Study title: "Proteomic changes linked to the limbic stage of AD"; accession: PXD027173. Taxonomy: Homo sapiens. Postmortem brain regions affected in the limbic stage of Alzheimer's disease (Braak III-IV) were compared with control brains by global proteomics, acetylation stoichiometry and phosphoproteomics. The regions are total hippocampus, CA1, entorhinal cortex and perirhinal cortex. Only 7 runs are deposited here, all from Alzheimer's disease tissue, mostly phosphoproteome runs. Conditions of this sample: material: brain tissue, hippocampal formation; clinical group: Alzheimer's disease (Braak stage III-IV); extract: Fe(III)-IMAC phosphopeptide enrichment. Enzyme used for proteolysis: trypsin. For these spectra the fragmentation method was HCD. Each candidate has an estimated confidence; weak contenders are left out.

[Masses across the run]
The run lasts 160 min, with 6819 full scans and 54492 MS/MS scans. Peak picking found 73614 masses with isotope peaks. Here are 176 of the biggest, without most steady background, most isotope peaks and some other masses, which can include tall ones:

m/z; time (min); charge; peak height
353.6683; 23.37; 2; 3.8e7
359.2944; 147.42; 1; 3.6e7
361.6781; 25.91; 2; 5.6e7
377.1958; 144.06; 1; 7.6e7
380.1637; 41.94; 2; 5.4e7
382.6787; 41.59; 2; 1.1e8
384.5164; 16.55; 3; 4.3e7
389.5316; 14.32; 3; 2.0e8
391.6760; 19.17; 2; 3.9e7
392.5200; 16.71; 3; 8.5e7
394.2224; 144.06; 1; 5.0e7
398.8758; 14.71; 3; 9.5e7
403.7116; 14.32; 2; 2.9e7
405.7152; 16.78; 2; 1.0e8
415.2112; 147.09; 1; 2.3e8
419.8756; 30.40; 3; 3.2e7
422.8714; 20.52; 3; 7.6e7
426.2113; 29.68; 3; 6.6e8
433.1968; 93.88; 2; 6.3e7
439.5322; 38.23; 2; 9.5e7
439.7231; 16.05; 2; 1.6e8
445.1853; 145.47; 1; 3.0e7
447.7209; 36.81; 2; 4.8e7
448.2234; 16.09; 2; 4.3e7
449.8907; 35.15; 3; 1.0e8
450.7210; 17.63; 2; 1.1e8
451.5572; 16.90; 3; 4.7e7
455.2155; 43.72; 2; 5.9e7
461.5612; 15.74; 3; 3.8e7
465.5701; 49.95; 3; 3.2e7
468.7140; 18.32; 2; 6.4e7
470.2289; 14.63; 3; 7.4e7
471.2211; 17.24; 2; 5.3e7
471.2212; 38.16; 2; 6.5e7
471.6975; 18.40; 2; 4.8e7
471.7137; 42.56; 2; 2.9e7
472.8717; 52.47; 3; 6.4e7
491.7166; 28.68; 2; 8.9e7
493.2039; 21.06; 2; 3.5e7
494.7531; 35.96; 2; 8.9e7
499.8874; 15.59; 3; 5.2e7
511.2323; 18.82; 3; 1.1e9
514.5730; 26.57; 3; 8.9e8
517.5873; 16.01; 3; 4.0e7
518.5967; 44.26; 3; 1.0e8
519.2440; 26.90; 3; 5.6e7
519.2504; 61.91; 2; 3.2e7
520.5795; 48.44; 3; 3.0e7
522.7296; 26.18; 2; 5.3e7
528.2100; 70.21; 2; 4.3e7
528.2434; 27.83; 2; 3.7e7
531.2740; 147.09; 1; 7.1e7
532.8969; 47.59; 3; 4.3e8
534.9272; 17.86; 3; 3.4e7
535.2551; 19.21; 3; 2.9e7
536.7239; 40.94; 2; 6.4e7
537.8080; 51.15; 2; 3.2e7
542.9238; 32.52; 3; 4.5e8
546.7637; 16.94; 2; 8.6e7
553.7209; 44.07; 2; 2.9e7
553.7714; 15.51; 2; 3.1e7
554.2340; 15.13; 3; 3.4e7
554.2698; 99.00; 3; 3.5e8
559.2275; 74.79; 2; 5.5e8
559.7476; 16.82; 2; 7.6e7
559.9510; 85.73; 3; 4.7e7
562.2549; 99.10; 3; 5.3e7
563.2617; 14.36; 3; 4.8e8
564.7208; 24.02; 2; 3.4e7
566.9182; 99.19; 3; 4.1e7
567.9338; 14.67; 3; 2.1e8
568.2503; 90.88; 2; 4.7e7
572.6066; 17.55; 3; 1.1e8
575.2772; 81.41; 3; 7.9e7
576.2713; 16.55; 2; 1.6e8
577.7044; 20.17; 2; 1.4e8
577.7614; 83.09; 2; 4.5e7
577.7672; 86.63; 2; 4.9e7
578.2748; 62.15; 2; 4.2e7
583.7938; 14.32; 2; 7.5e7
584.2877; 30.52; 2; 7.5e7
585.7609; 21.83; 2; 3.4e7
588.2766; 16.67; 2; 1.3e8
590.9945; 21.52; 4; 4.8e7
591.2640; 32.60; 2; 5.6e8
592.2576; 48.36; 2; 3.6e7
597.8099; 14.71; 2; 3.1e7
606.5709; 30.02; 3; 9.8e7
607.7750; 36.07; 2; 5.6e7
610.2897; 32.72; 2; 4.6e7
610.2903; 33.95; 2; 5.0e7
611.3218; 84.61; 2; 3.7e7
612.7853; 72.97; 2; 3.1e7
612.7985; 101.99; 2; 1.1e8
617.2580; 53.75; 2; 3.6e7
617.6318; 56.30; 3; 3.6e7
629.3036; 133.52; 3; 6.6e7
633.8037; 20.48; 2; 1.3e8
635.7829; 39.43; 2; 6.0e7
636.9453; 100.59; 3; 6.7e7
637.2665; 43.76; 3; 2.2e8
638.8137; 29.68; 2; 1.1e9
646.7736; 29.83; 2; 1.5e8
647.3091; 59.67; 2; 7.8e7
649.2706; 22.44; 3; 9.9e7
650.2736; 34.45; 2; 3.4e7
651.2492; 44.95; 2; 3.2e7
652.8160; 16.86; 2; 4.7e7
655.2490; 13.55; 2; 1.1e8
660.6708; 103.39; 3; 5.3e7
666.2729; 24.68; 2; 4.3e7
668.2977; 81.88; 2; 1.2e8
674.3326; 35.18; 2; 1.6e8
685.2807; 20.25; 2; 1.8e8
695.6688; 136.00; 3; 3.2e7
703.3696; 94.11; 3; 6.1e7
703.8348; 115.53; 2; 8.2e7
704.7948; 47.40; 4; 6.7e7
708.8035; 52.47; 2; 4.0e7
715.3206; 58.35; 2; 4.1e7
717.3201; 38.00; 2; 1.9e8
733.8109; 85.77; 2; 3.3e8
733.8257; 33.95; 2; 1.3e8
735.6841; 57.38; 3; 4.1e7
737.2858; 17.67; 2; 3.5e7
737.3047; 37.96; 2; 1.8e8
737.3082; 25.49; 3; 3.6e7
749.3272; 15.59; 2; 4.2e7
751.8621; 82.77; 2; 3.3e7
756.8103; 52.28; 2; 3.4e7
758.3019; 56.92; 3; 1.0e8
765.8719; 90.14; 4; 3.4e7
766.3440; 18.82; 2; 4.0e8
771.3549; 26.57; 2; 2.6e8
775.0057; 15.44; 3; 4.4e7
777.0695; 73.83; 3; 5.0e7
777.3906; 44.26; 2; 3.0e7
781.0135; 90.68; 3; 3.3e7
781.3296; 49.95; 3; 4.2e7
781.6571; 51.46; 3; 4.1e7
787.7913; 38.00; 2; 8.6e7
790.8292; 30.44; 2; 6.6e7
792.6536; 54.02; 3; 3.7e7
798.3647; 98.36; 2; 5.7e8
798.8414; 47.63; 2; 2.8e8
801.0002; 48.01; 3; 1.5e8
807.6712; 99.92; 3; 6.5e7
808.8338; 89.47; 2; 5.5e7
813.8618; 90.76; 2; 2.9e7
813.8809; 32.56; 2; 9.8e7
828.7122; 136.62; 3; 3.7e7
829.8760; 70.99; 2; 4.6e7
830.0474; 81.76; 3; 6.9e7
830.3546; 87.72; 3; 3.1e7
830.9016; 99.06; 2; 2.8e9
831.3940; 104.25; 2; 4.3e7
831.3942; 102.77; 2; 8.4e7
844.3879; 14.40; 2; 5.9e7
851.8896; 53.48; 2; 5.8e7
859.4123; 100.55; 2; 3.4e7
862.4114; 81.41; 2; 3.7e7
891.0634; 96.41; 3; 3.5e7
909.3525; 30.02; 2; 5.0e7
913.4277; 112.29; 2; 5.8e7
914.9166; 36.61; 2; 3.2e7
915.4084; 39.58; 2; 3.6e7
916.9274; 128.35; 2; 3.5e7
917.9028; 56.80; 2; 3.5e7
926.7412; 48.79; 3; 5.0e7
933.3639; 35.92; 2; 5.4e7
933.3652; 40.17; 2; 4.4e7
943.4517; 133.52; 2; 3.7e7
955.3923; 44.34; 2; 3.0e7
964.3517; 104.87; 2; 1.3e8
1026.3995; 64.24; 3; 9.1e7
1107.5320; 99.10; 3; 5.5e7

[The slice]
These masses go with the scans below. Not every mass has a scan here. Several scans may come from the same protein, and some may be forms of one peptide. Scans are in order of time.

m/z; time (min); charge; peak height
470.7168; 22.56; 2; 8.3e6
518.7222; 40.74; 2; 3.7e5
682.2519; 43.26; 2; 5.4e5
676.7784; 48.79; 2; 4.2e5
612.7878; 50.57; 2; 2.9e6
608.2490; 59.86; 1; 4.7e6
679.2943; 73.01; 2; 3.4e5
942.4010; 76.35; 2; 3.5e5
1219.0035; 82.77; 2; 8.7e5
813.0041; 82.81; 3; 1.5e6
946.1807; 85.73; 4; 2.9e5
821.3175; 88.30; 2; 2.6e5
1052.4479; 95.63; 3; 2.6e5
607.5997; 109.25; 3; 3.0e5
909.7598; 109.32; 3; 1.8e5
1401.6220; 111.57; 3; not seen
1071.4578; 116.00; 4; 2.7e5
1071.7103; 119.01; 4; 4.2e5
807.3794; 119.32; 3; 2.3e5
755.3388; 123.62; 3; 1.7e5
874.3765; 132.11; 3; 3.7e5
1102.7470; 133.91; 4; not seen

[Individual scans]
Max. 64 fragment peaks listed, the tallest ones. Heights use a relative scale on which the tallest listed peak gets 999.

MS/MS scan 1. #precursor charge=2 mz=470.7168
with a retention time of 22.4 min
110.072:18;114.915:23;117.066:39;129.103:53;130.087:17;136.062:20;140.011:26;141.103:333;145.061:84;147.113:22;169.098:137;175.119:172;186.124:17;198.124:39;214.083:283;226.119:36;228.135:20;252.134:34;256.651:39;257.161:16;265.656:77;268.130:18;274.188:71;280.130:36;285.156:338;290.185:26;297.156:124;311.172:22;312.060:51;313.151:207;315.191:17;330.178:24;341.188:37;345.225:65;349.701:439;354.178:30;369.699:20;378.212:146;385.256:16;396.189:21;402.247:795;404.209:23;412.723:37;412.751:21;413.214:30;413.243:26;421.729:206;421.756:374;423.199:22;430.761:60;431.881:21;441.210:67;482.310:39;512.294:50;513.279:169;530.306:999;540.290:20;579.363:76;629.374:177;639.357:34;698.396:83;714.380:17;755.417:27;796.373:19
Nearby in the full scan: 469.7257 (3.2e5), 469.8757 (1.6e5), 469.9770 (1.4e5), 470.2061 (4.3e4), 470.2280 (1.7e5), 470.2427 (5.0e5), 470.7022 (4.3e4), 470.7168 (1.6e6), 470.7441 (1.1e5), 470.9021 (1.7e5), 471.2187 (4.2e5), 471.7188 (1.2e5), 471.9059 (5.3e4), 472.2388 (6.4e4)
Marked peaks:
* 175.119 = y1 +R
* 274.188 = y2 +V
* 345.225 = y3 +A
* 402.247 = y4 +G
* 530.306 = y5 +Q
* 265.656 = y5^2+
* 629.374 = y6 +V
* 315.191 = y6^2+
* 796.373 = y7 +S[+79.9663]
* 145.061 = b2 +SG
* 312.060 = b3 +S[+79.9663]
* 257.161 = y2-17
* 513.279 = y5-17
* 698.396 = y7-98
* 349.701 = y7-98^2+
* 755.417 = y8-98
* 378.212 = y8-98^2+
* 214.083 = b3-98
* 313.151 = b4-98
* 441.210 = b5-98
* 117.066 = a2
* 421.729 = precursor-98^2+
* 228.135 = int. VQ
* 285.156 = int. VQG
Ranked matches:
#1 SGS[+79.9663]VQGAVR 99%

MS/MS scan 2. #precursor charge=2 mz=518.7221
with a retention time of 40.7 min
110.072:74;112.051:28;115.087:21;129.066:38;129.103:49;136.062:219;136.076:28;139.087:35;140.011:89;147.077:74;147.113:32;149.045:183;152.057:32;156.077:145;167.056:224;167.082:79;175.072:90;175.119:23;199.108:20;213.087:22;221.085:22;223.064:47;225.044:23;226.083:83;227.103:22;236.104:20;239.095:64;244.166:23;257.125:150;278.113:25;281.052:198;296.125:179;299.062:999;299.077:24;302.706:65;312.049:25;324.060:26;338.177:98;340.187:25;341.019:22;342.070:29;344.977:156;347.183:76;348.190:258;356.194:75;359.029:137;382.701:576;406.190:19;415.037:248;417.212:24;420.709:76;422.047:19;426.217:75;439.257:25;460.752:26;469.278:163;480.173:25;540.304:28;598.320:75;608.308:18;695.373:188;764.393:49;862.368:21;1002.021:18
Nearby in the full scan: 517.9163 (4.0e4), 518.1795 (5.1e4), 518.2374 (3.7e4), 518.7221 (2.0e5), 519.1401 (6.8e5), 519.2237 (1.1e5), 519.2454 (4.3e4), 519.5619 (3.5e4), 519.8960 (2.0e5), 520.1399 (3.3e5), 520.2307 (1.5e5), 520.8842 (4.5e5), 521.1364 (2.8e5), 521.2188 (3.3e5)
Marked peaks:
* 156.077 = y1 +H
* 257.125 = y2 +T
* 356.194 = y3 +V
* 469.278 = y4 +L
* 598.320 = y5 +E
* 695.373 = y6 +P
* 348.190 = y6^2+
* 862.368 = y7 +S[+79.9663]
* 175.072 = b2 +SS
* 342.070 = b3 +S[+79.9663]
* 764.393 = y7-98
* 382.701 = y7-98^2+
* 426.217 = y8-98^2+
* 324.060 = b3-18
* 147.077 = a2
* 340.187 = int. PEL
* 439.257 = int. PELV
* 540.304 = int. PELVT
* 110.072 = immonium H
Ranked matches:
#1 SSS[+79.9663]PELVTH 99%

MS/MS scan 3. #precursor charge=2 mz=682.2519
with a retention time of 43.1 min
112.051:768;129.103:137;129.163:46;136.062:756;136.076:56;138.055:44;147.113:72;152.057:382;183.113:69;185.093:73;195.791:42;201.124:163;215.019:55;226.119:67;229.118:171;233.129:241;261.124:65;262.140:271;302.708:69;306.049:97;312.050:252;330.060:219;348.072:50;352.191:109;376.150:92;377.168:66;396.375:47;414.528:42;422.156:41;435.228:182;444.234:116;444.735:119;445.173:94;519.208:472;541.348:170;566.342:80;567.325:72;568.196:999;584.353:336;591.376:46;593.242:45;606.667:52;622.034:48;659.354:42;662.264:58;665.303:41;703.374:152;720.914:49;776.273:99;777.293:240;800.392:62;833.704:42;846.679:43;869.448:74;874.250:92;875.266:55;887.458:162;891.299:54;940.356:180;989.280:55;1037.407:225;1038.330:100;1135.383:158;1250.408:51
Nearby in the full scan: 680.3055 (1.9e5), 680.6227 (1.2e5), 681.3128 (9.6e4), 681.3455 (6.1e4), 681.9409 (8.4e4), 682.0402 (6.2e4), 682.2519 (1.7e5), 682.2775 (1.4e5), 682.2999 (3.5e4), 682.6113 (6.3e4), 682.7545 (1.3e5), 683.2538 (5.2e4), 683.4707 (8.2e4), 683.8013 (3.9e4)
Marked peaks:
* 147.113 = y1 +K
* 262.140 = y2 +D
* 377.168 = y3 +D
* 593.242 = y5 +SE
* 875.266 = y7 +DS[+79.9663]
* 1038.330 = y8 +Y
* 1135.383 = y9 +P
* 568.196 = y9^2+
* 1250.408 = y10 +D
* 229.118 = b2 +LD
* 129.103 = y1-18
* 662.264 = y6-98
* 777.293 = y7-98
* 940.356 = y8-98
* 1037.407 = y9-98
* 519.208 = y9-98^2+
* 201.124 = a2
* 376.150 = int. DPY
* 136.076 = immonium Y
Ranked matches:
#1 LDPYDS[+79.9663]SEDDK 90%
#2 LDPYDSS[+79.9663]EDDK 5%
The peaks do not settle the modification site.

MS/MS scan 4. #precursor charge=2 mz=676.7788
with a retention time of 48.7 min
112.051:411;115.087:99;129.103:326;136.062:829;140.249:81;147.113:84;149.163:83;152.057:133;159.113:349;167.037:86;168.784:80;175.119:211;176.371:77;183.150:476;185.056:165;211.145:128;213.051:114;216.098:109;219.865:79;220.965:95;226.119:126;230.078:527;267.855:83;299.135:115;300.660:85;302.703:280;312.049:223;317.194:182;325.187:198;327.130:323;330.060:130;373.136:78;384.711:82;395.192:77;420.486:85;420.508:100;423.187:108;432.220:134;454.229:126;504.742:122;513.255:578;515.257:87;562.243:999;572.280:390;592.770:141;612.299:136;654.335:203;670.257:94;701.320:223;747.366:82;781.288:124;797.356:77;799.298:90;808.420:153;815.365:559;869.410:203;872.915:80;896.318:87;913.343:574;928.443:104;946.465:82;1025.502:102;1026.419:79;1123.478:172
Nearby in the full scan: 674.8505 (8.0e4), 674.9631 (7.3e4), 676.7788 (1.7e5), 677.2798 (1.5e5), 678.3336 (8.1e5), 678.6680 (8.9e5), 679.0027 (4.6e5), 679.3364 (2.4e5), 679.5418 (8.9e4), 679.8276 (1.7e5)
Marked peaks:
* 175.119 = y1 +R
* 317.194 = y3 +AA
* 432.220 = y4 +D
* 670.257 = y6 +GT[+79.9663]
* 799.298 = y7 +E
* 913.343 = y8 +N
* 1026.419 = y9 +L
* 1123.478 = y10 +P
* 562.243 = y10^2+
* 230.078 = b2 +DN
* 327.130 = b3 +P
* 515.257 = y5-98
* 572.280 = y6-98
* 701.320 = y7-98
* 781.288 = y7-18
* 815.365 = y8-98
* 896.318 = y8-17
* 928.443 = y9-98
* 1025.502 = y10-98
* 513.255 = y10-98^2+
* 213.051 = b2-17
* 423.187 = b4-17
* 299.135 = a3
* 183.150 = int. PL-28
* 211.145 = int. PL
* 325.187 = int. NPL
* 454.229 = int. PLNE
Ranked matches:
#1 DNPLNEGT[+79.9663]DAAR 99%

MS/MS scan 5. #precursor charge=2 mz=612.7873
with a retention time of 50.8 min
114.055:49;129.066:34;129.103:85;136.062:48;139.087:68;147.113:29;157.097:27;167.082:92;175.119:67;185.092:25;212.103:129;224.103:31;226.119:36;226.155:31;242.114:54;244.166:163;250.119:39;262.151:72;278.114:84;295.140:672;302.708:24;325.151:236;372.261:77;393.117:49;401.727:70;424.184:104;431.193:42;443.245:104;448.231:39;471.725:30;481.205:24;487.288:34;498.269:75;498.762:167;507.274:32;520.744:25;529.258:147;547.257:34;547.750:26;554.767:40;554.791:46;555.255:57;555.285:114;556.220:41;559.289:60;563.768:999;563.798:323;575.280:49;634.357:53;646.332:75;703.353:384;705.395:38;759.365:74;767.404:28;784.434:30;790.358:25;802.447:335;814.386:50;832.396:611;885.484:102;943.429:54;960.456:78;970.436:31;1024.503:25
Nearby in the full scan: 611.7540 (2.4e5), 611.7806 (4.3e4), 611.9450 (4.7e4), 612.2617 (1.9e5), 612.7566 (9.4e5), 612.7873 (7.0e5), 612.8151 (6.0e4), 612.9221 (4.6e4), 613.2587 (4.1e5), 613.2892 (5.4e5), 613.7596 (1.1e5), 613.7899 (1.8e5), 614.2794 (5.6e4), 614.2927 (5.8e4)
Marked peaks:
* 147.113 = y1 +K
* 244.166 = y2 +P
* 372.261 = y3 +K
* 487.288 = y4 +D
* 634.357 = y5 +F
* 705.395 = y6 +A
* 802.447 = y7 +P
* 401.727 = y7^2+
* 114.055 = b1 +[+42.0106]-A
* 242.114 = b2 +Q
* 129.103 = y1-18
* 226.155 = y2-18
* 784.434 = y7-18
* 885.484 = y8-98
* 443.245 = y8-98^2+
* 507.274 = y9-98^2+
* 547.257 = y9-18^2+
* 547.750 = y9-17^2+
* 224.103 = b2-18
* 325.151 = b3-98
* 563.798 = precursor-98^2+
* 431.193 = int. PAFD
* 559.289 = int. PAFDK
Ranked matches:
#1 [+42.0106]-AQT[+79.9663]PAFDKPK 99%

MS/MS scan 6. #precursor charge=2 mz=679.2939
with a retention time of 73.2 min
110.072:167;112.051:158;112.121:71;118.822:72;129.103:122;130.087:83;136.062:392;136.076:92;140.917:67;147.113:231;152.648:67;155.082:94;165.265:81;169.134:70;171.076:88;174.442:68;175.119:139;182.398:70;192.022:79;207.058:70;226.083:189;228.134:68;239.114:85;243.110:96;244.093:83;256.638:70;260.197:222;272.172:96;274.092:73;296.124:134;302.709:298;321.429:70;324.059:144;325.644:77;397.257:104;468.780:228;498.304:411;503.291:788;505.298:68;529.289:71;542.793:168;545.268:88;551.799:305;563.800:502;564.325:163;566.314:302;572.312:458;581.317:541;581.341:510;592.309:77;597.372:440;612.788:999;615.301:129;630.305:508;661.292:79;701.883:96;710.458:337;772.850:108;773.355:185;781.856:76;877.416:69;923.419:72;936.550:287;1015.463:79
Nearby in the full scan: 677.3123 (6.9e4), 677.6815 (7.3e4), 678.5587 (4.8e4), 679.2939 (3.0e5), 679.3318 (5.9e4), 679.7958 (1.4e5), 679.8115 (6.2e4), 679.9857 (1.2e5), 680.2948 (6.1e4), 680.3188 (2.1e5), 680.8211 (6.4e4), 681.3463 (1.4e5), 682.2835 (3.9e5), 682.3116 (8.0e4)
Marked peaks:
* 147.113 = y1 +K
* 260.197 = y2 +L
* 397.257 = y3 +H
* 498.304 = y4 +T
* 597.372 = y5 +V
* 710.458 = y6 +L
* 936.550 = y8 +PE
* 468.780 = y8^2+
* 129.103 = y1-18
* 130.087 = y1-17
* 503.291 = y9-98^2+
* 324.059 = b3-98
* 630.305 = precursor-98^2+
* 110.072 = immonium H
Ranked matches:
#1 SS[+79.9663]S[+79.9663]PELVTHLK 55%
#2 S[+79.9663]SS[+79.9663]PELVTHLK 40%
The peaks do not settle the modification site.

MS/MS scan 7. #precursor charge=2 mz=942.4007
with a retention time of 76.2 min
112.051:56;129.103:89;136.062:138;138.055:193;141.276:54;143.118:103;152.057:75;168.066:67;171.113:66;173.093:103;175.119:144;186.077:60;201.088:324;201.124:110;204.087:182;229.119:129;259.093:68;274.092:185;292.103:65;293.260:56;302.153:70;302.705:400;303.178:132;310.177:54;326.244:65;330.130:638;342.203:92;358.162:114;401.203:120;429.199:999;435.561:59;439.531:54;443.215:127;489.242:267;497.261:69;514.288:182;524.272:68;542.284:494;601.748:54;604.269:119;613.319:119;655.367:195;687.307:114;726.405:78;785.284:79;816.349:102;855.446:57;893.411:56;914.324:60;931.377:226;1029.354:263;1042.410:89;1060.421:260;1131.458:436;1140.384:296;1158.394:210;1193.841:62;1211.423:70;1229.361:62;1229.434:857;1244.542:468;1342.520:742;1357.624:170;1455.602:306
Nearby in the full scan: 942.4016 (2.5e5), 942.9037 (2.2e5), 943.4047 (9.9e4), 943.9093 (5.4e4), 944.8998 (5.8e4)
Marked peaks:
* 175.119 = y1 +R
* 303.178 = y2 +Q
* 489.242 = y4 +GE
* 604.269 = y5 +D
* 785.284 = y6 +T[+79.9663]
* 914.324 = y7 +E
* 1029.354 = y8 +D
* 1158.394 = y9 +E
* 1229.434 = y10 +A
* 1342.520 = y11 +L
* 1455.602 = y12 +I
* 201.088 = b2 +AE
* 330.130 = b3 +E
* 429.199 = b4 +V
* 542.284 = b5 +I
* 655.367 = b6 +L
* 726.405 = b7 +A
* 855.446 = b8 +E
* 687.307 = y6-98
* 816.349 = y7-98
* 931.377 = y8-98
* 1060.421 = y9-98
* 1140.384 = y9-18
* 1131.458 = y10-98
* 1211.423 = y10-18
* 1244.542 = y11-98
* 1357.624 = y12-98
* 524.272 = b5-18
* 173.093 = a2
* 401.203 = a4
* 514.288 = a5
* 893.411 = precursor-98^2+
* 201.124 = int. EV-28
* 229.119 = int. EV
* 259.093 = int. EE
* 326.244 = int. VIL
* 342.203 = int. EVI
* 358.162 = int. EEV
Ranked matches:
#1 AEEVILAEDET[+79.9663]DGEQR 99%

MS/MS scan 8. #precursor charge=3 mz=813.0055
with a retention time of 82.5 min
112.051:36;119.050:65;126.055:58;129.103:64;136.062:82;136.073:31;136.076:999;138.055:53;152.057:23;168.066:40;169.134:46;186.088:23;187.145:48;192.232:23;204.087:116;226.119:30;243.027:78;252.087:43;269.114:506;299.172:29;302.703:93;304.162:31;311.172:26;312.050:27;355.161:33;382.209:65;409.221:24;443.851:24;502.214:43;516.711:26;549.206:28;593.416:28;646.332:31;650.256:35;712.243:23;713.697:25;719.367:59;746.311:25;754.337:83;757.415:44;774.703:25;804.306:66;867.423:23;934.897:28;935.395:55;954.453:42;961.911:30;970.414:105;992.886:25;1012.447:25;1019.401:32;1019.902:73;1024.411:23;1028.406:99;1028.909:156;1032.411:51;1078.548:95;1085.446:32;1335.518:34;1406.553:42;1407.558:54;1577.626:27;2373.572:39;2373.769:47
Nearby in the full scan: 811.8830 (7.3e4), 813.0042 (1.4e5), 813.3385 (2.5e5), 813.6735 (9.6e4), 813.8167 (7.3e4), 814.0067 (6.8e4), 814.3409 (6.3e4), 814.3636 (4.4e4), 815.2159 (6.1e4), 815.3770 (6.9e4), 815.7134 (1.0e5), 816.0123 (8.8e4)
Marked peaks:
* 269.114 = y2 +YS
* 502.214 = b4
* 1032.411 = b9
* 516.711 = b9^2+
* 1335.518 = b12 +SSE
* 1406.553 = b13 +A
* 992.886 = b18^2+
* 1028.406 = b19^2+ +A
* 1085.446 = y10-17
* 226.119 = b2-18
* 355.161 = b3-18
* 1019.401 = b19-18^2+
* 186.088 = int. NA
* 299.172 = int. NAI
* 311.172 = int. PVN
* 382.209 = int. PVNA
* 136.076 = immonium Y
* 1019.902 = b19-18^2+ 13C
* 1028.909 = b19^2+ 13C
* 1407.558 = b13 13C
Ranked matches:
#1 DKEETEGNESSEATS[+79.9663]PVNAIYS 80%
#2 DKEETEGNESSEAT[+79.9663]SPVNAIYS 5%
The peaks do not settle the modification site.

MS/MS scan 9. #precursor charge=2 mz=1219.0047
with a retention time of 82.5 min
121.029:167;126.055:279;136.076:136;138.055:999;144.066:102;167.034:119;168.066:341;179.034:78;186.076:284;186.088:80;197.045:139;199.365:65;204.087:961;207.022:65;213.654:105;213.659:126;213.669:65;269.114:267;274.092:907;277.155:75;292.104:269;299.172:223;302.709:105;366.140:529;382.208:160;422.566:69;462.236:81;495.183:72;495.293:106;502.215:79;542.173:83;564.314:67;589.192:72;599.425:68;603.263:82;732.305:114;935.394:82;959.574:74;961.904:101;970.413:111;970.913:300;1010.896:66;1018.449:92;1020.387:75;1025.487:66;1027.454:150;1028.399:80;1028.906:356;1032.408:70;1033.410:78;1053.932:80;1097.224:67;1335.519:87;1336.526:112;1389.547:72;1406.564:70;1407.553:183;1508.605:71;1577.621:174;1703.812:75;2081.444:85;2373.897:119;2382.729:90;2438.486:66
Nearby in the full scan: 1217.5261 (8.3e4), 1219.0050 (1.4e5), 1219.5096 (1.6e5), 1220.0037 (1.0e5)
Marked peaks:
* 269.114 = y2 +YS
* 502.215 = b4
* 603.263 = b5 +T
* 732.305 = b6 +E
* 1032.408 = b9 +GNE
* 1335.519 = b12 +SSE
* 1406.564 = b13 +A
* 1028.399 = b19^2+
* 136.076 = immonium Y
* 1033.410 = b9 13C
* 1336.526 = b12 13C
Ranked matches:
#1 DKEETEGNESSEATS[+79.9663]PVNAIYS 80%
#2 DKEETEGNESSEAT[+79.9663]SPVNAIYS 10%
The peaks do not settle the modification site.

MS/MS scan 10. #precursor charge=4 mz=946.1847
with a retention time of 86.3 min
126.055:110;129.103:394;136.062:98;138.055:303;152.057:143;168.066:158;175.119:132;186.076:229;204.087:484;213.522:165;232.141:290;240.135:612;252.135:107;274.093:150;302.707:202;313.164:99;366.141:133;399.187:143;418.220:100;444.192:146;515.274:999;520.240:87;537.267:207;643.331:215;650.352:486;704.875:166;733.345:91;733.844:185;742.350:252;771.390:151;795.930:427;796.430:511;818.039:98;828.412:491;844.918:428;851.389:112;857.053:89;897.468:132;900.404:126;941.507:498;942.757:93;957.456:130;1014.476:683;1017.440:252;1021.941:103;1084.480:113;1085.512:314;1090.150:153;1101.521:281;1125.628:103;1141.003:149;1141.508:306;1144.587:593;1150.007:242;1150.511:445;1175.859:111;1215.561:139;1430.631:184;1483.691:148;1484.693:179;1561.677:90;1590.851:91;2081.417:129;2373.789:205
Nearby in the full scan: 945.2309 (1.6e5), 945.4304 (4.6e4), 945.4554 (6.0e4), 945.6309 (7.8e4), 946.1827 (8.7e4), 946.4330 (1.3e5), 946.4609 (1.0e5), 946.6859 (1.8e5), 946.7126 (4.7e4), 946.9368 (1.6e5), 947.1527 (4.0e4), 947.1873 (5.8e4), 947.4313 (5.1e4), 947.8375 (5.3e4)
Marked peaks:
* 175.119 = y1 +R
* 232.141 = y2 +G
* 418.220 = y3 +W
* 515.274 = y4 +P
* 643.331 = y5 +Q
* 771.390 = y6 +Q
* 828.412 = y7 +G
* 957.456 = y8 +E
* 1014.476 = y9 +G
* 1085.512 = y10 +A
* 1483.691 = y14
* 742.350 = y14^2+
* 1150.007 = b21^2+
* 733.345 = y14-18^2+
* 733.844 = y14-17^2+
* 240.135 = b2-18
* 1141.003 = b21-18^2+
* 1141.508 = b21-17^2+
* 1561.677 = b30-17^2+
* 399.187 = int. PATE
* 1150.511 = b21^2+ 13C
* 1484.693 = y14 13C
Ranked matches:
#1 EKPTDTEGLEGS[+79.9663]PEKHEPSAVPATEAGEGQQPWGR 45%
#2 EKPTDT[+79.9663]EGLEGSPEKHEPSAVPATEAGEGQQPWGR 20%
#3 EKPT[+79.9663]DTEGLEGSPEKHEPSAVPATEAGEGQQPWGR 15%
#4 EKPTDTEGLEGSPEKHEPS[+79.9663]AVPATEAGEGQQPWGR 5%
The peaks do not settle the modification site.

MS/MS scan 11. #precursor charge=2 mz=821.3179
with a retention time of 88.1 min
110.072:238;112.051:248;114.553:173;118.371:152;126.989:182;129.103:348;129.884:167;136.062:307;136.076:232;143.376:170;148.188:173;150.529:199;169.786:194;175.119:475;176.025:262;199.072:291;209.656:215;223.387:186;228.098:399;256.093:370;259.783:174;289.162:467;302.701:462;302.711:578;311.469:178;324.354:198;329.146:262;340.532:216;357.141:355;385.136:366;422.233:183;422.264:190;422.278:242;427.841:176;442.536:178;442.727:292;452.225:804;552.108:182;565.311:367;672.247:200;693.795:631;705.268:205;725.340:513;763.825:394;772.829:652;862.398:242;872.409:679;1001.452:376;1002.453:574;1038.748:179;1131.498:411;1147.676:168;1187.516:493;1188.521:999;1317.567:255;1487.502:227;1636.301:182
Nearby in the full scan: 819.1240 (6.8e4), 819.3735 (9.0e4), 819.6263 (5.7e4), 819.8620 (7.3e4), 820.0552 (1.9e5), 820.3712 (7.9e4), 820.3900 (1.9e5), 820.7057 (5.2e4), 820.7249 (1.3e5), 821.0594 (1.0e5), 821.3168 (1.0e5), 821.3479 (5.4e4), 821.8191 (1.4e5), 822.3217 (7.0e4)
Marked peaks:
* 175.119 = y1 +R
* 289.162 = y2 +N
* 452.225 = y3 +Y
* 565.311 = y4 +I
* 725.340 = y5 +C[+57.0215]
* 872.409 = y6 +F
* 1001.452 = y7 +E
* 1187.516 = y9 +GE
* 228.098 = b3-98
* 357.141 = b4-98
* 672.247 = b7-98
* 136.076 = immonium Y
Ranked matches:
#1 S[+79.9663]ASEGEEFC[+57.0215]IYNR 60%
#2 SAS[+79.9663]EGEEFC[+57.0215]IYNR 40%
The peaks do not settle the modification site.

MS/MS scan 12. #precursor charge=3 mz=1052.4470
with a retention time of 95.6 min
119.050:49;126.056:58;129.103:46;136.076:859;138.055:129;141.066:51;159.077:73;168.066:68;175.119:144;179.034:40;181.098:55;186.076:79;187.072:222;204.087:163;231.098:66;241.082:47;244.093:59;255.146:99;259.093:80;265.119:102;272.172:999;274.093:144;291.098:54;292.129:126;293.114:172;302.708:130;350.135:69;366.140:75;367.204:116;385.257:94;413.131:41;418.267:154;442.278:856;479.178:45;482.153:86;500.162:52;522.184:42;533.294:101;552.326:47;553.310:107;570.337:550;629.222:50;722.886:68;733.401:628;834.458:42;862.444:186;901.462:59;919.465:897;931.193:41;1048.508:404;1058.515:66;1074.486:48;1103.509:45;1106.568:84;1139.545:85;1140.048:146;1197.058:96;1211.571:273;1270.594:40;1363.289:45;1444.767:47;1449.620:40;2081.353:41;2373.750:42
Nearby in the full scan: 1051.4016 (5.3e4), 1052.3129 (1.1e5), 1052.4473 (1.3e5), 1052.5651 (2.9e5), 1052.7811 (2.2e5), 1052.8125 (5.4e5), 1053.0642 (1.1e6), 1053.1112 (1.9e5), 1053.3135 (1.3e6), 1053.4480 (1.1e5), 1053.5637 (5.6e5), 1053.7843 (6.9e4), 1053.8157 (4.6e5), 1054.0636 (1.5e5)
Marked peaks:
* 418.267 = y4
* 533.294 = y5 +D
* 834.458 = y8 +TSL
* 1106.568 = y11 +GSQ
* 1444.767 = y14 +PLQ
* 722.886 = y14^2+
* 901.462 = y17^2+ +DNK
* 259.093 = b2 +EE
* 129.103 = y1-18
* 1139.545 = y21-98^2+
* 1197.058 = y22-98^2+
* 1270.594 = y23-98^2+
* 241.082 = b2-18
* 413.131 = b4-18
* 500.162 = b5-18
* 231.098 = a2
* 292.129 = int. GSF
* 350.135 = int. SFD
* 136.076 = immonium Y
* 1140.048 = y21-98^2+ 13C
Ranked matches:
#1 EEDGSFDYS[+79.9663]DEDNKPLQGSQTSLDGTIK 90%

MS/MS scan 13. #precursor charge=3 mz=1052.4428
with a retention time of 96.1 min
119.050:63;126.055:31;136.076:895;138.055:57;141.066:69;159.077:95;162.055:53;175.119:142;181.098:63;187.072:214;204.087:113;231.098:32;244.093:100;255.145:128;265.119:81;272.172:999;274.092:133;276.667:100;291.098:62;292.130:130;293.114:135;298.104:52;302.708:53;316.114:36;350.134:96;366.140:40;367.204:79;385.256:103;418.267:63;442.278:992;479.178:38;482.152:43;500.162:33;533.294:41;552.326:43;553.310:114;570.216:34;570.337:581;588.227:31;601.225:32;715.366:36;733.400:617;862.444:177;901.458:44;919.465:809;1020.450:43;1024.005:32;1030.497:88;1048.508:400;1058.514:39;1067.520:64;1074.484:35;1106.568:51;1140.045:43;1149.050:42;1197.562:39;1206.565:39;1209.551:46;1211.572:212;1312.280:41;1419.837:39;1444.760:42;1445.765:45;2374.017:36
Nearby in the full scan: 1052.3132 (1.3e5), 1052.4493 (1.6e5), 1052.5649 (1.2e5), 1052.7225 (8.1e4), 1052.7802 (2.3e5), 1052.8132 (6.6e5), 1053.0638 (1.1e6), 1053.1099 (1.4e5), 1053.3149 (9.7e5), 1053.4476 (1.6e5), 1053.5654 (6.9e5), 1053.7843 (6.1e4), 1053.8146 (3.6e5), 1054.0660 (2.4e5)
Marked peaks:
* 418.267 = y4
* 533.294 = y5 +D
* 733.400 = y7 +SL
* 367.204 = y7^2+
* 1106.568 = y11
* 1444.760 = y14 +PLQ
* 901.458 = y17^2+ +DNK
* 1058.514 = y20-17^2+
* 1140.045 = y21-17^2+
* 1197.562 = y22-17^2+
* 500.162 = b5-98
* 231.098 = a2
* 136.076 = immonium Y
* 1445.765 = y14 13C
Ranked matches:
#1 EEDGS[+79.9663]FDYSDEDNKPLQGSQTSLDGTIK 40%
#2 EEDGSFDYS[+79.9663]DEDNKPLQGSQTSLDGTIK 25%
#3 EEDGSFDY[+79.9663]SDEDNKPLQGSQTSLDGTIK 25%
The peaks do not settle the modification site.

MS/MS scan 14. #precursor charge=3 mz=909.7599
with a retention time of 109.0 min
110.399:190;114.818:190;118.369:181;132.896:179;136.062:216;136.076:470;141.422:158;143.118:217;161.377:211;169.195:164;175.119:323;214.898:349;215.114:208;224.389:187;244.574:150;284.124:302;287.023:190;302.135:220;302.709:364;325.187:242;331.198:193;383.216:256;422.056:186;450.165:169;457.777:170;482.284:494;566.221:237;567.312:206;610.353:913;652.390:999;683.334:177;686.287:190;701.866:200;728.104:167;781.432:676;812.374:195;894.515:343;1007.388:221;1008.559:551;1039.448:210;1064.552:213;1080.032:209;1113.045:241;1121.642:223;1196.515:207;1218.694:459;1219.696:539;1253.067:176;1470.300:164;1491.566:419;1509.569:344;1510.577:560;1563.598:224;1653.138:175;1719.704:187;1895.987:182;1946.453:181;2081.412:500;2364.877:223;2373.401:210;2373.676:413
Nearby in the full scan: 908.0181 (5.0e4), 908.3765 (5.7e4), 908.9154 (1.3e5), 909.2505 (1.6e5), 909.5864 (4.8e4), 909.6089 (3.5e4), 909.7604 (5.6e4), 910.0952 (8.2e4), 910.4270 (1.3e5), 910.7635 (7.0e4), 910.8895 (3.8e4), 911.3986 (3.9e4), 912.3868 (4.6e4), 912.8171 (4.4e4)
Marked peaks:
* 175.119 = y1 +R
* 383.216 = y3 +AH
* 482.284 = y4 +V
* 652.390 = y6 +GL
* 781.432 = y7 +E
* 894.515 = y8 +L
* 1008.559 = y9 +N
* 1121.642 = y10 +L
* 1218.694 = y11 +P
* 302.135 = b3 +EAT
* 1509.569 = b13
* 1719.704 = b15 +PL
* 284.124 = b3-18
* 1007.388 = b9-18
* 1491.566 = b13-18
* 325.187 = int. PLN
* 567.312 = int. PLNLE
* 1219.696 = y11 13C
* 1510.577 = b13 13C
Ranked matches:
#1 EATSDPSRT[+79.9663]PEEEPLNLEGLVAHR 35%
#2 EATS[+79.9663]DPSRTPEEEPLNLEGLVAHR 30%
#3 EATSDPS[+79.9663]RTPEEEPLNLEGLVAHR 25%
#4 another sequence or form 10%
The peaks do not settle the modification site.

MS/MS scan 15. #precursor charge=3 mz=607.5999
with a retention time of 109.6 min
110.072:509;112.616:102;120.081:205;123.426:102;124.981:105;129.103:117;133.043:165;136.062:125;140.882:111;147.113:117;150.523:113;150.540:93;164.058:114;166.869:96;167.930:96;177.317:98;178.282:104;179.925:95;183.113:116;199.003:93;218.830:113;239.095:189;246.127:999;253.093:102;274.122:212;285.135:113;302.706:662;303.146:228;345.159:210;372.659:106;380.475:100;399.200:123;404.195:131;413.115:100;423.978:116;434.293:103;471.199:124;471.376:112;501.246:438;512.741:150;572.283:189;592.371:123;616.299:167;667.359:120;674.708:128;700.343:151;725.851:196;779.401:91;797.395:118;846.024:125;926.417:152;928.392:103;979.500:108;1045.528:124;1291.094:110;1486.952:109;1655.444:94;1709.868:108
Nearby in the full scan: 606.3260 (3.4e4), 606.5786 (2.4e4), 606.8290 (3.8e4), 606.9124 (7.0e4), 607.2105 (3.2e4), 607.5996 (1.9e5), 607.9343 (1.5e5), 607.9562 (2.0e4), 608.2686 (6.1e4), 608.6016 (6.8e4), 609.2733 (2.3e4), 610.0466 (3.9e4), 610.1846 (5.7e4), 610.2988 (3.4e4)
Marked peaks:
* 303.146 = y2 +HF
* 404.195 = y3 +T
* 501.246 = y4 +P
* 572.283 = y5 +A
* 700.343 = y6 +Q
* 797.395 = y7 +P
* 399.200 = y7^2+
* 274.122 = b2 +C[+57.0215]L
* 345.159 = b3 +A
* 372.659 = b6^2+ +FHD
* 285.135 = y2-18
* 979.500 = y9-98
* 616.299 = y11-98^2+
* 926.417 = b8-98
* 133.043 = a1
* 246.127 = a2
* 253.093 = int. HD
* 471.199 = int. AFHD
* 110.072 = immonium H
* 120.081 = immonium F
Ranked matches:
#1 C[+57.0215]LAFHDIS[+79.9663]PQAPTHF 99%

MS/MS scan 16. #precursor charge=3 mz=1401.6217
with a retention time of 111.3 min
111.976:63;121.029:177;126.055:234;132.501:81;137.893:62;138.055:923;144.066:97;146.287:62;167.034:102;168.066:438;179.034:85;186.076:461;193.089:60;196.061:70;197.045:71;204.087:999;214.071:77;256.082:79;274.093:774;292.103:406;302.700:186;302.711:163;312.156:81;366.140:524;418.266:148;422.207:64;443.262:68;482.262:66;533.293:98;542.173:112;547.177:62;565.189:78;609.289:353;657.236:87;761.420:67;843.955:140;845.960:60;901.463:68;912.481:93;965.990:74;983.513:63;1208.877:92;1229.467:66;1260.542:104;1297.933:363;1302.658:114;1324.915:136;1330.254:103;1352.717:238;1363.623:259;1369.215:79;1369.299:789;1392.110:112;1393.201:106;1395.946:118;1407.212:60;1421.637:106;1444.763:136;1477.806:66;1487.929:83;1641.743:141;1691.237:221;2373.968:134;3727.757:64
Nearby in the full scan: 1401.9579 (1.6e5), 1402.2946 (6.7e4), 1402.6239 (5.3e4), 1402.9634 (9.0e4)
Compared with scan 12, this peptide measures about 1047.52 Da heavier. The peaks in common include that scan's y4, y5, y14 and y17^2+.
Marked peaks:
* 418.266 = y4
* 533.293 = y5 +D
* 1444.763 = y14
* 843.955 = y16^2+ +NK
* 901.463 = y17^2+ +D
* 965.990 = y18^2+ +E
* 1330.254 = y36^3+
* 312.156 = b3 +DVP
* 482.262 = b5 +LG
* 1421.637 = b13
* 1641.743 = y30-98^2+
* 1395.946 = precursor-17^3+
Ranked matches:
#1 DVPLGPEDPKEEDGS[+79.9663]FDYSDEDNKPLQGSQTSLDGTIK 50%
#2 DVPLGPEDPKEEDGSFDYS[+79.9663]DEDNKPLQGSQTSLDGTIK 25%
#3 DVPLGPEDPKEEDGSFDY[+79.9663]SDEDNKPLQGSQTSLDGTIK 10%
The peaks do not settle the modification site.

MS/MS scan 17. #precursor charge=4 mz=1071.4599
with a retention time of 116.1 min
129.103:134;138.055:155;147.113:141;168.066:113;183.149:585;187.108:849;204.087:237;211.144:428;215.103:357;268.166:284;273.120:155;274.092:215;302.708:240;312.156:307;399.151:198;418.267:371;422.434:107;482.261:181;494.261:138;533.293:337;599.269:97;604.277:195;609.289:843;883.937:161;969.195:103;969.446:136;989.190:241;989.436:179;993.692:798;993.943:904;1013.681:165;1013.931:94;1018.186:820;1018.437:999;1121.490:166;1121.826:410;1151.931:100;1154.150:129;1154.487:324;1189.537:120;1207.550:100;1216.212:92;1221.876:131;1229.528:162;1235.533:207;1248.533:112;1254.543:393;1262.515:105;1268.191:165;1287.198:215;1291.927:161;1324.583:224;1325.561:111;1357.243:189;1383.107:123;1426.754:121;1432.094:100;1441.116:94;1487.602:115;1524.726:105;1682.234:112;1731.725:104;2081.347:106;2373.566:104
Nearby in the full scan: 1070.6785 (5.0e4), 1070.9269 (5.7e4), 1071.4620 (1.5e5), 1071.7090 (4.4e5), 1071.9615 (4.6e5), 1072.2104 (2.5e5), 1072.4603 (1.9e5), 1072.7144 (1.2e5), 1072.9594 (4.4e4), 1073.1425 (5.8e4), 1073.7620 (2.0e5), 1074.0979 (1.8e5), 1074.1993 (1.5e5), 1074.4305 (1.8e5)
Marked peaks:
* 147.113 = y1 +K
* 418.267 = y4 +GTI
* 533.293 = y5 +D
* 1524.726 = y14
* 883.937 = y16^2+ +NK
* 1154.150 = y30^3+
* 215.103 = b2 +DV
* 312.156 = b3 +P
* 482.261 = b5 +LG
* 129.103 = y1-18
* 1426.754 = y14-98
* 187.108 = a2
* 268.166 = int. PLG
* 273.120 = int. QGS
* 399.151 = int. GPED
* 494.261 = int. PLGPE
* 599.269 = int. PKEED
* 609.289 = int. PLGPED
* 1154.487 = y30^3+ 13C
Ranked matches:
#1 DVPLGPEDPKEEDGS[+79.9663]FDYSDEDNKPLQGSQTS[+79.9663]LDGTIK 10%
#2 DVPLGPEDPKEEDGSFDYS[+79.9663]DEDNKPLQGSQTS[+79.9663]LDGTIK 10%
#3 DVPLGPEDPKEEDGS[+79.9663]FDYSDEDNKPLQGS[+79.9663]QTSLDGTIK 5%
#4 DVPLGPEDPKEEDGSFDYS[+79.9663]DEDNKPLQGS[+79.9663]QTSLDGTIK 5%
#5 another sequence or form 70%
The peaks do not settle the modification site.

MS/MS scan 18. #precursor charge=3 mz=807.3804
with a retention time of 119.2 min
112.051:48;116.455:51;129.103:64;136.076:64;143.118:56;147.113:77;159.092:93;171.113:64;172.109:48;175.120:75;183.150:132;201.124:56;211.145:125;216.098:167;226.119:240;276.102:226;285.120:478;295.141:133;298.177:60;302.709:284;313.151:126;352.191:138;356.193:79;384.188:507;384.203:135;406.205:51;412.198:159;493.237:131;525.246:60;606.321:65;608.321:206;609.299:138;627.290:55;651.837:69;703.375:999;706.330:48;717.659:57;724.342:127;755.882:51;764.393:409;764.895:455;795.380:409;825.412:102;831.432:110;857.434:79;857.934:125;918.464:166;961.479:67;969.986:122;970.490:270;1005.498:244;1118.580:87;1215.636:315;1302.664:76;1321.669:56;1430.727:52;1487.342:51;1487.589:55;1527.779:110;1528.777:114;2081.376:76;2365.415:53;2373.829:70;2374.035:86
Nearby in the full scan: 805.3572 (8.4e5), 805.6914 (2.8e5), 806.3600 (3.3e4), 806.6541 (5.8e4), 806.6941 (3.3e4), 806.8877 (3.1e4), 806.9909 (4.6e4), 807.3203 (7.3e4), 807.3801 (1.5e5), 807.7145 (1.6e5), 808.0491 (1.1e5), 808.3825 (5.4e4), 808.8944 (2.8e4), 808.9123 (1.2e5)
Marked peaks:
* 175.120 = y1 +R
* 406.205 = y4 +GSS
* 493.237 = y5 +S
* 606.321 = y6 +L
* 703.375 = y7 +P
* 352.191 = y7^2+
* 831.432 = y8 +Q
* 918.464 = y9 +S
* 1005.498 = y10 +S
* 1118.580 = y11 +L
* 1215.636 = y12 +P
* 608.321 = y12^2+
* 1302.664 = y13 +S
* 651.837 = y13^2+
* 1430.727 = y15 +GA
* 1527.779 = y16 +P
* 764.393 = y16^2+
* 857.434 = y17^2+ +W
* 969.986 = y20^2+ +PGA
* 216.098 = b2 +SQ
* 755.882 = y16-17^2+
* 961.479 = y20-17^2+
* 285.120 = b3-98
* 384.188 = b4-98
* 609.299 = b7-98
* 795.380 = b8-98
* 183.150 = int. PL-28
* 201.124 = int. LS
* 211.145 = int. PL
* 226.119 = int. QP
* 295.141 = int. SQP-18
* 298.177 = int. SPL
* 313.151 = int. SQP
* 412.198 = int. PGAW
* 159.092 = immonium W
* 764.895 = y16^2+ 13C
* 857.934 = y17^2+ 13C
* 970.490 = y20^2+ 13C
* 1528.777 = y16 13C
Ranked matches:
#1 SQS[+79.9663]VPGAWPGASPLSSQPLSGSSR 95%

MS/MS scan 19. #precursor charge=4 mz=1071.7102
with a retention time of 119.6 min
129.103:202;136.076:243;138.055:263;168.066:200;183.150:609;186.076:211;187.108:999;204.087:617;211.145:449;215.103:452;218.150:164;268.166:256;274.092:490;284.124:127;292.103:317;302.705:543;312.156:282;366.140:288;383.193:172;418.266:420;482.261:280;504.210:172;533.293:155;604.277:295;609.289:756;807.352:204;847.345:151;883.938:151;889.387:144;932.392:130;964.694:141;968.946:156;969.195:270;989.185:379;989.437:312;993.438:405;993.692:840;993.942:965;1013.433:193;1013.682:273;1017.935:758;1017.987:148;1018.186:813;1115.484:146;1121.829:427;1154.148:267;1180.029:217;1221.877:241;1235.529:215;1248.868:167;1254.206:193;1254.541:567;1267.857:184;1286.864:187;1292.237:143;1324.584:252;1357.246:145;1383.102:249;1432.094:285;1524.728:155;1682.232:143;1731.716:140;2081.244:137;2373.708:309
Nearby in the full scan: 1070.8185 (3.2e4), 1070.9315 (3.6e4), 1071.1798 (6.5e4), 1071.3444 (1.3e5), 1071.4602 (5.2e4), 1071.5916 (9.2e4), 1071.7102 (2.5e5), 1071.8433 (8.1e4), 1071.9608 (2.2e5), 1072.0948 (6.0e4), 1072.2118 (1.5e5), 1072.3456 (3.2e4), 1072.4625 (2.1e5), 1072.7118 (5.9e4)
Marked peaks:
* 418.266 = y4
* 533.293 = y5 +D
* 1524.728 = y14
* 883.938 = y16^2+ +NK
* 1154.148 = y30^3+
* 1267.857 = y33^3+ +PED
* 1286.864 = y34^3+ +G
* 1017.935 = y36^4+ +PL
* 215.103 = b2 +DV
* 312.156 = b3 +P
* 482.261 = b5 +LG
* 129.103 = y1-18
* 187.108 = a2
* 268.166 = int. PLG
* 284.124 = int. GPE
* 609.289 = int. PLGPED
* 136.076 = immonium Y
* 1018.186 = y36^4+ 13C
Ranked matches:
#1 DVPLGPEDPKEEDGSFDYS[+79.9663]DEDNKPLQGSQTS[+79.9663]LDGTIK as its M+1 isotope 15%
#2 DVPLGPEDPKEEDGS[+79.9663]FDYSDEDNKPLQGSQTS[+79.9663]LDGTIK as its M+1 isotope 15%
#3 DVPLGPEDPKEEDGSFDYS[+79.9663]DEDNKPLQGS[+79.9663]QTSLDGTIK as its M+1 isotope 15%
#4 DVPLGPEDPKEEDGS[+79.9663]FDYSDEDNKPLQGS[+79.9663]QTSLDGTIK as its M+1 isotope 10%
#5 another sequence or form 45%
The peaks do not settle the modification site.

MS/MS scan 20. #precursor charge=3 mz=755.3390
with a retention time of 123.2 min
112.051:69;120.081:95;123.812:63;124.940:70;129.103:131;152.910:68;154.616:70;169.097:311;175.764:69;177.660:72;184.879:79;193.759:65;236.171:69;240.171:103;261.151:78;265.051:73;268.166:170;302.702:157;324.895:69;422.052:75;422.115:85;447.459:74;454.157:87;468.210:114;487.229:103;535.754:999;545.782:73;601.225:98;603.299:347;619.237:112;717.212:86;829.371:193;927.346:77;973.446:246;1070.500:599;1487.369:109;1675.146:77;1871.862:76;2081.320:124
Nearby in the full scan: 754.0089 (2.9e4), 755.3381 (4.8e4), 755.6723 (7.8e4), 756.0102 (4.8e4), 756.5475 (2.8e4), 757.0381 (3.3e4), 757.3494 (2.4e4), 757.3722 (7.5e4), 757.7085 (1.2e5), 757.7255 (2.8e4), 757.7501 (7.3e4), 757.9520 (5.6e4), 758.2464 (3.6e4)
Marked peaks:
* 603.299 = y5
* 973.446 = y9
* 487.229 = y9^2+
* 1070.500 = y10 +P
* 535.754 = y10^2+
* 717.212 = b6
* 927.346 = b8 +PI
* 129.103 = y1-18
* 619.237 = b6-98
* 829.371 = b8-98
* 169.097 = int. PA
* 268.166 = int. PAV
* 468.210 = int. PPGTD
* 120.081 = immonium F
Ranked matches:
#1 ES[+79.9663]GTDFPIPAVPPGTDPETEK 60%
#2 ESGT[+79.9663]DFPIPAVPPGTDPETEK 30%
The peaks do not settle the modification site.

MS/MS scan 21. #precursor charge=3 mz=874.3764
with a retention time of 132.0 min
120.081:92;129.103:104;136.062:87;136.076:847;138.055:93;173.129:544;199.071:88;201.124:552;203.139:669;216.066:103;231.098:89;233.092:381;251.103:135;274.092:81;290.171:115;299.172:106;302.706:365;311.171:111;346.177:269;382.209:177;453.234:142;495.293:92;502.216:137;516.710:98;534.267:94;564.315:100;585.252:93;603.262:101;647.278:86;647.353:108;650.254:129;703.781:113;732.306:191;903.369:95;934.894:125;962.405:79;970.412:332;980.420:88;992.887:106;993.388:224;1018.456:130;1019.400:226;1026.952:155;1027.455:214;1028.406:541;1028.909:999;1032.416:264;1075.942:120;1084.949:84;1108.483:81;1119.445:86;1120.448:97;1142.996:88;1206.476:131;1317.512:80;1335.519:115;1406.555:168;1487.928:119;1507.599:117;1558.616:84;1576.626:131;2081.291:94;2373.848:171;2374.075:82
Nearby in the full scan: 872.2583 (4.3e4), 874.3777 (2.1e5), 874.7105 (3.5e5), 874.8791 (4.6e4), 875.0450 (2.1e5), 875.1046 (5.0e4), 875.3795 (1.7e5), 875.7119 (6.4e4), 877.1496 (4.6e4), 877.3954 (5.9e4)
Marked peaks:
* 203.139 = y2 +LA
* 290.171 = y3 +S
* 453.234 = y4 +Y
* 502.216 = b4
* 603.262 = b5 +T
* 732.306 = b6 +E
* 903.369 = b8 +GN
* 1032.416 = b9 +E
* 516.710 = b9^2+
* 1119.445 = b10 +S
* 1206.476 = b11 +S
* 1335.519 = b12 +E
* 1406.555 = b13 +A
* 703.781 = b13^2+
* 1507.599 = b14 +T
* 992.887 = b18^2+
* 1028.406 = b19^2+ +A
* 1084.949 = b20^2+ +I
* 585.252 = b5-18
* 1317.512 = b12-18
* 1576.626 = b15-98
* 1019.400 = b19-18^2+
* 1075.942 = b20-18^2+
* 173.129 = int. SL-28
* 201.124 = int. SL
* 231.098 = int. ET
* 233.092 = int. YS-18
* 251.103 = int. YS
* 299.172 = int. NAI
* 311.171 = int. PVN
* 382.209 = int. PVNA
* 495.293 = int. PVNAI
* 136.076 = immonium Y
* 993.388 = b18^2+ 13C
* 1028.909 = b19^2+ 13C
* 1120.448 = b10 13C
Ranked matches:
#1 DKEETEGNESSEATS[+79.9663]PVNAIYSLA 98%

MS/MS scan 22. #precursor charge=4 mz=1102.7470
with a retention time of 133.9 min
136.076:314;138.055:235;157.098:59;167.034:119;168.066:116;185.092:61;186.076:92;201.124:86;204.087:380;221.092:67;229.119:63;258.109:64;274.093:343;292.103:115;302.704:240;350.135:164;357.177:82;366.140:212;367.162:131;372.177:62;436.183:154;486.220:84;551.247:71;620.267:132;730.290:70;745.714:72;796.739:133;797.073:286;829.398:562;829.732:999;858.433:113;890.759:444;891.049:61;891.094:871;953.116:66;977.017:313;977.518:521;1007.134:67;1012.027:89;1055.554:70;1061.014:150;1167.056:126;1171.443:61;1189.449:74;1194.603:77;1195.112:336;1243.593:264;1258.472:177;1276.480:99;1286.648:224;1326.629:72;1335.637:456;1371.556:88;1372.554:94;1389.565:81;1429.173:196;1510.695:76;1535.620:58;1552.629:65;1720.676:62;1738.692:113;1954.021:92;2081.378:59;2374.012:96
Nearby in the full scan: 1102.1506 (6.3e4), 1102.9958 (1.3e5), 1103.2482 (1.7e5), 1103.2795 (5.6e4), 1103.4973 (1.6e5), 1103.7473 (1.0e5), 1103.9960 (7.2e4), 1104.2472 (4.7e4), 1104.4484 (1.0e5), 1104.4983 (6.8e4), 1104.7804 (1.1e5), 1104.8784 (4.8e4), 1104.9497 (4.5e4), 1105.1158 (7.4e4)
Marked peaks:
* 1055.554 = y9
* 977.017 = y17^2+
* 1243.593 = y22^2+
* 829.398 = y22^3+
* 1335.637 = y24^2+ +PS
* 890.759 = y24^3+
* 1007.134 = y27^3+ +YGE
* 229.119 = b2 +DL
* 357.177 = b3 +Q
* 486.220 = b4 +E
* 730.290 = b6 +DE
* 1189.449 = b11
* 1276.480 = b12 +S
* 1389.565 = b13 +L
* 1552.629 = b14 +Y
* 1738.692 = b16 +GE
* 1286.648 = y24-98^2+
* 1326.629 = y24-18^2+
* 1171.443 = b11-18
* 1258.472 = b12-18
* 1371.556 = b13-18
* 1720.676 = b16-18
* 201.124 = a2
* 350.135 = int. YGE
* 367.162 = int. PGPD
* 551.247 = int. PSPGPD
* 136.076 = immonium Y
* 829.732 = y22^3+ 13C
* 891.094 = y24^3+ 13C
* 977.518 = y17^2+ 13C
* 1372.554 = b13-18 13C
Ranked matches:
#1 DLQEDEGSEDASLYGEPSPGPDS[+79.9663]PPAELAYRPPLWEQSAK 90%

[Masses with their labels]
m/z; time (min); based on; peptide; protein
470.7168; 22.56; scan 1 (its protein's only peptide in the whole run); SGS[+79.9663]VQGAVR; ATP2B3 (or a close relative) (rests on one peptide)
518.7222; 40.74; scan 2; SSS[+79.9663]PELVTH; ARHGAP1
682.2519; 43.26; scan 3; LDPYDS[+79.9663]SEDDK (site uncertain); SEPTIN4
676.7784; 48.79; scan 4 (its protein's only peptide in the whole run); DNPLNEGT[+79.9663]DAAR; SYNGR1 (rests on one peptide)
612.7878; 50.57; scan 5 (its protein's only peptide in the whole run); [+42.0106]-AQT[+79.9663]PAFDKPK; ADA (rests on one peptide)
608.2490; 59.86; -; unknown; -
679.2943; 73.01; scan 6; SS[+79.9663]S[+79.9663]PELVTHLK (site uncertain); ARHGAP1
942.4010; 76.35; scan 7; AEEVILAEDET[+79.9663]DGEQR; CACNA1A
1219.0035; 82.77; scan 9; DKEETEGNESSEATS[+79.9663]PVNAIYS (site uncertain); NFASC
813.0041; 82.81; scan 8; DKEETEGNESSEATS[+79.9663]PVNAIYS (site uncertain); NFASC
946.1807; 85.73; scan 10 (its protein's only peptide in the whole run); EKPTDTEGLEGS[+79.9663]PEKHEPSAVPATEAGEGQQPWGR (site uncertain); PPP1R12B (rests on one peptide)
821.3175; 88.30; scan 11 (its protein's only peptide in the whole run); S[+79.9663]ASEGEEFC[+57.0215]IYNR (site uncertain); SYNGR1 (rests on one peptide)
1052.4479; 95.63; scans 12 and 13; EEDGSFDYS[+79.9663]DEDNKPLQGSQTSLDGTIK; NFASC
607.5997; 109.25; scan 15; C[+57.0215]LAFHDIS[+79.9663]PQAPTHF; HINT1
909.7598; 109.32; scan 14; EATSDPSRT[+79.9663]PEEEPLNLEGLVAHR (site uncertain); TNS1
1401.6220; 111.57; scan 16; DVPLGPEDPKEEDGS[+79.9663]FDYSDEDNKPLQGSQTSLDGTIK (site uncertain); NFASC
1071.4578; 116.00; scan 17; DVPLGPEDPKEEDGS[+79.9663]FDYSDEDNKPLQGSQTS[+79.9663]LDGTIK (only a guess); NFASC, if the peptide is right
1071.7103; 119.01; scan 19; DVPLGPEDPKEEDGSFDYS[+79.9663]DEDNKPLQGSQTS[+79.9663]LDGTIK as its M+1 isotope (only a guess); NFASC, if the peptide is right
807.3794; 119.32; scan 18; SQS[+79.9663]VPGAWPGASPLSSQPLSGSSR; TNS1
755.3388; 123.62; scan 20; ES[+79.9663]GTDFPIPAVPPGTDPETEK (site uncertain); SEPTIN4
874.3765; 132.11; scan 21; DKEETEGNESSEATS[+79.9663]PVNAIYSLA; NFASC
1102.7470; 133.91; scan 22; DLQEDEGSEDASLYGEPSPGPDS[+79.9663]PPAELAYRPPLWEQSAK; SPATA2L

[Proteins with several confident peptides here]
- Scans 2 and 6: 2 peptides of Rho GTPase-activating protein 1 (ARHGAP1, Q07960). These scans cover residues 49-59 of its 439 residues.
- Scans 3 and 20: 2 peptides of Septin-4 (SEPTIN4, O43236). These scans cover residues 112-122 and 431-451 of its 478 residues.
- Scans 4 and 11: 2 peptides of Synaptogyrin-1 (SYNGR1, O43759). These scans cover residues 51-63 and 137-148 of its 233 residues.
- Scans 8, 9, 12, 13, 16 and 21: 4 peptides of Neurofascin (NFASC, O94856). These scans cover residues 1253-1290 and 1324-1347 of its 1347 residues. Scans 17 and 19 may belong here too.
- Scans 14 and 18: 2 peptides of Tensin-1 (TNS1, Q9HBL0). These scans cover residues 856-879 and 977-1000 of its 1839 residues.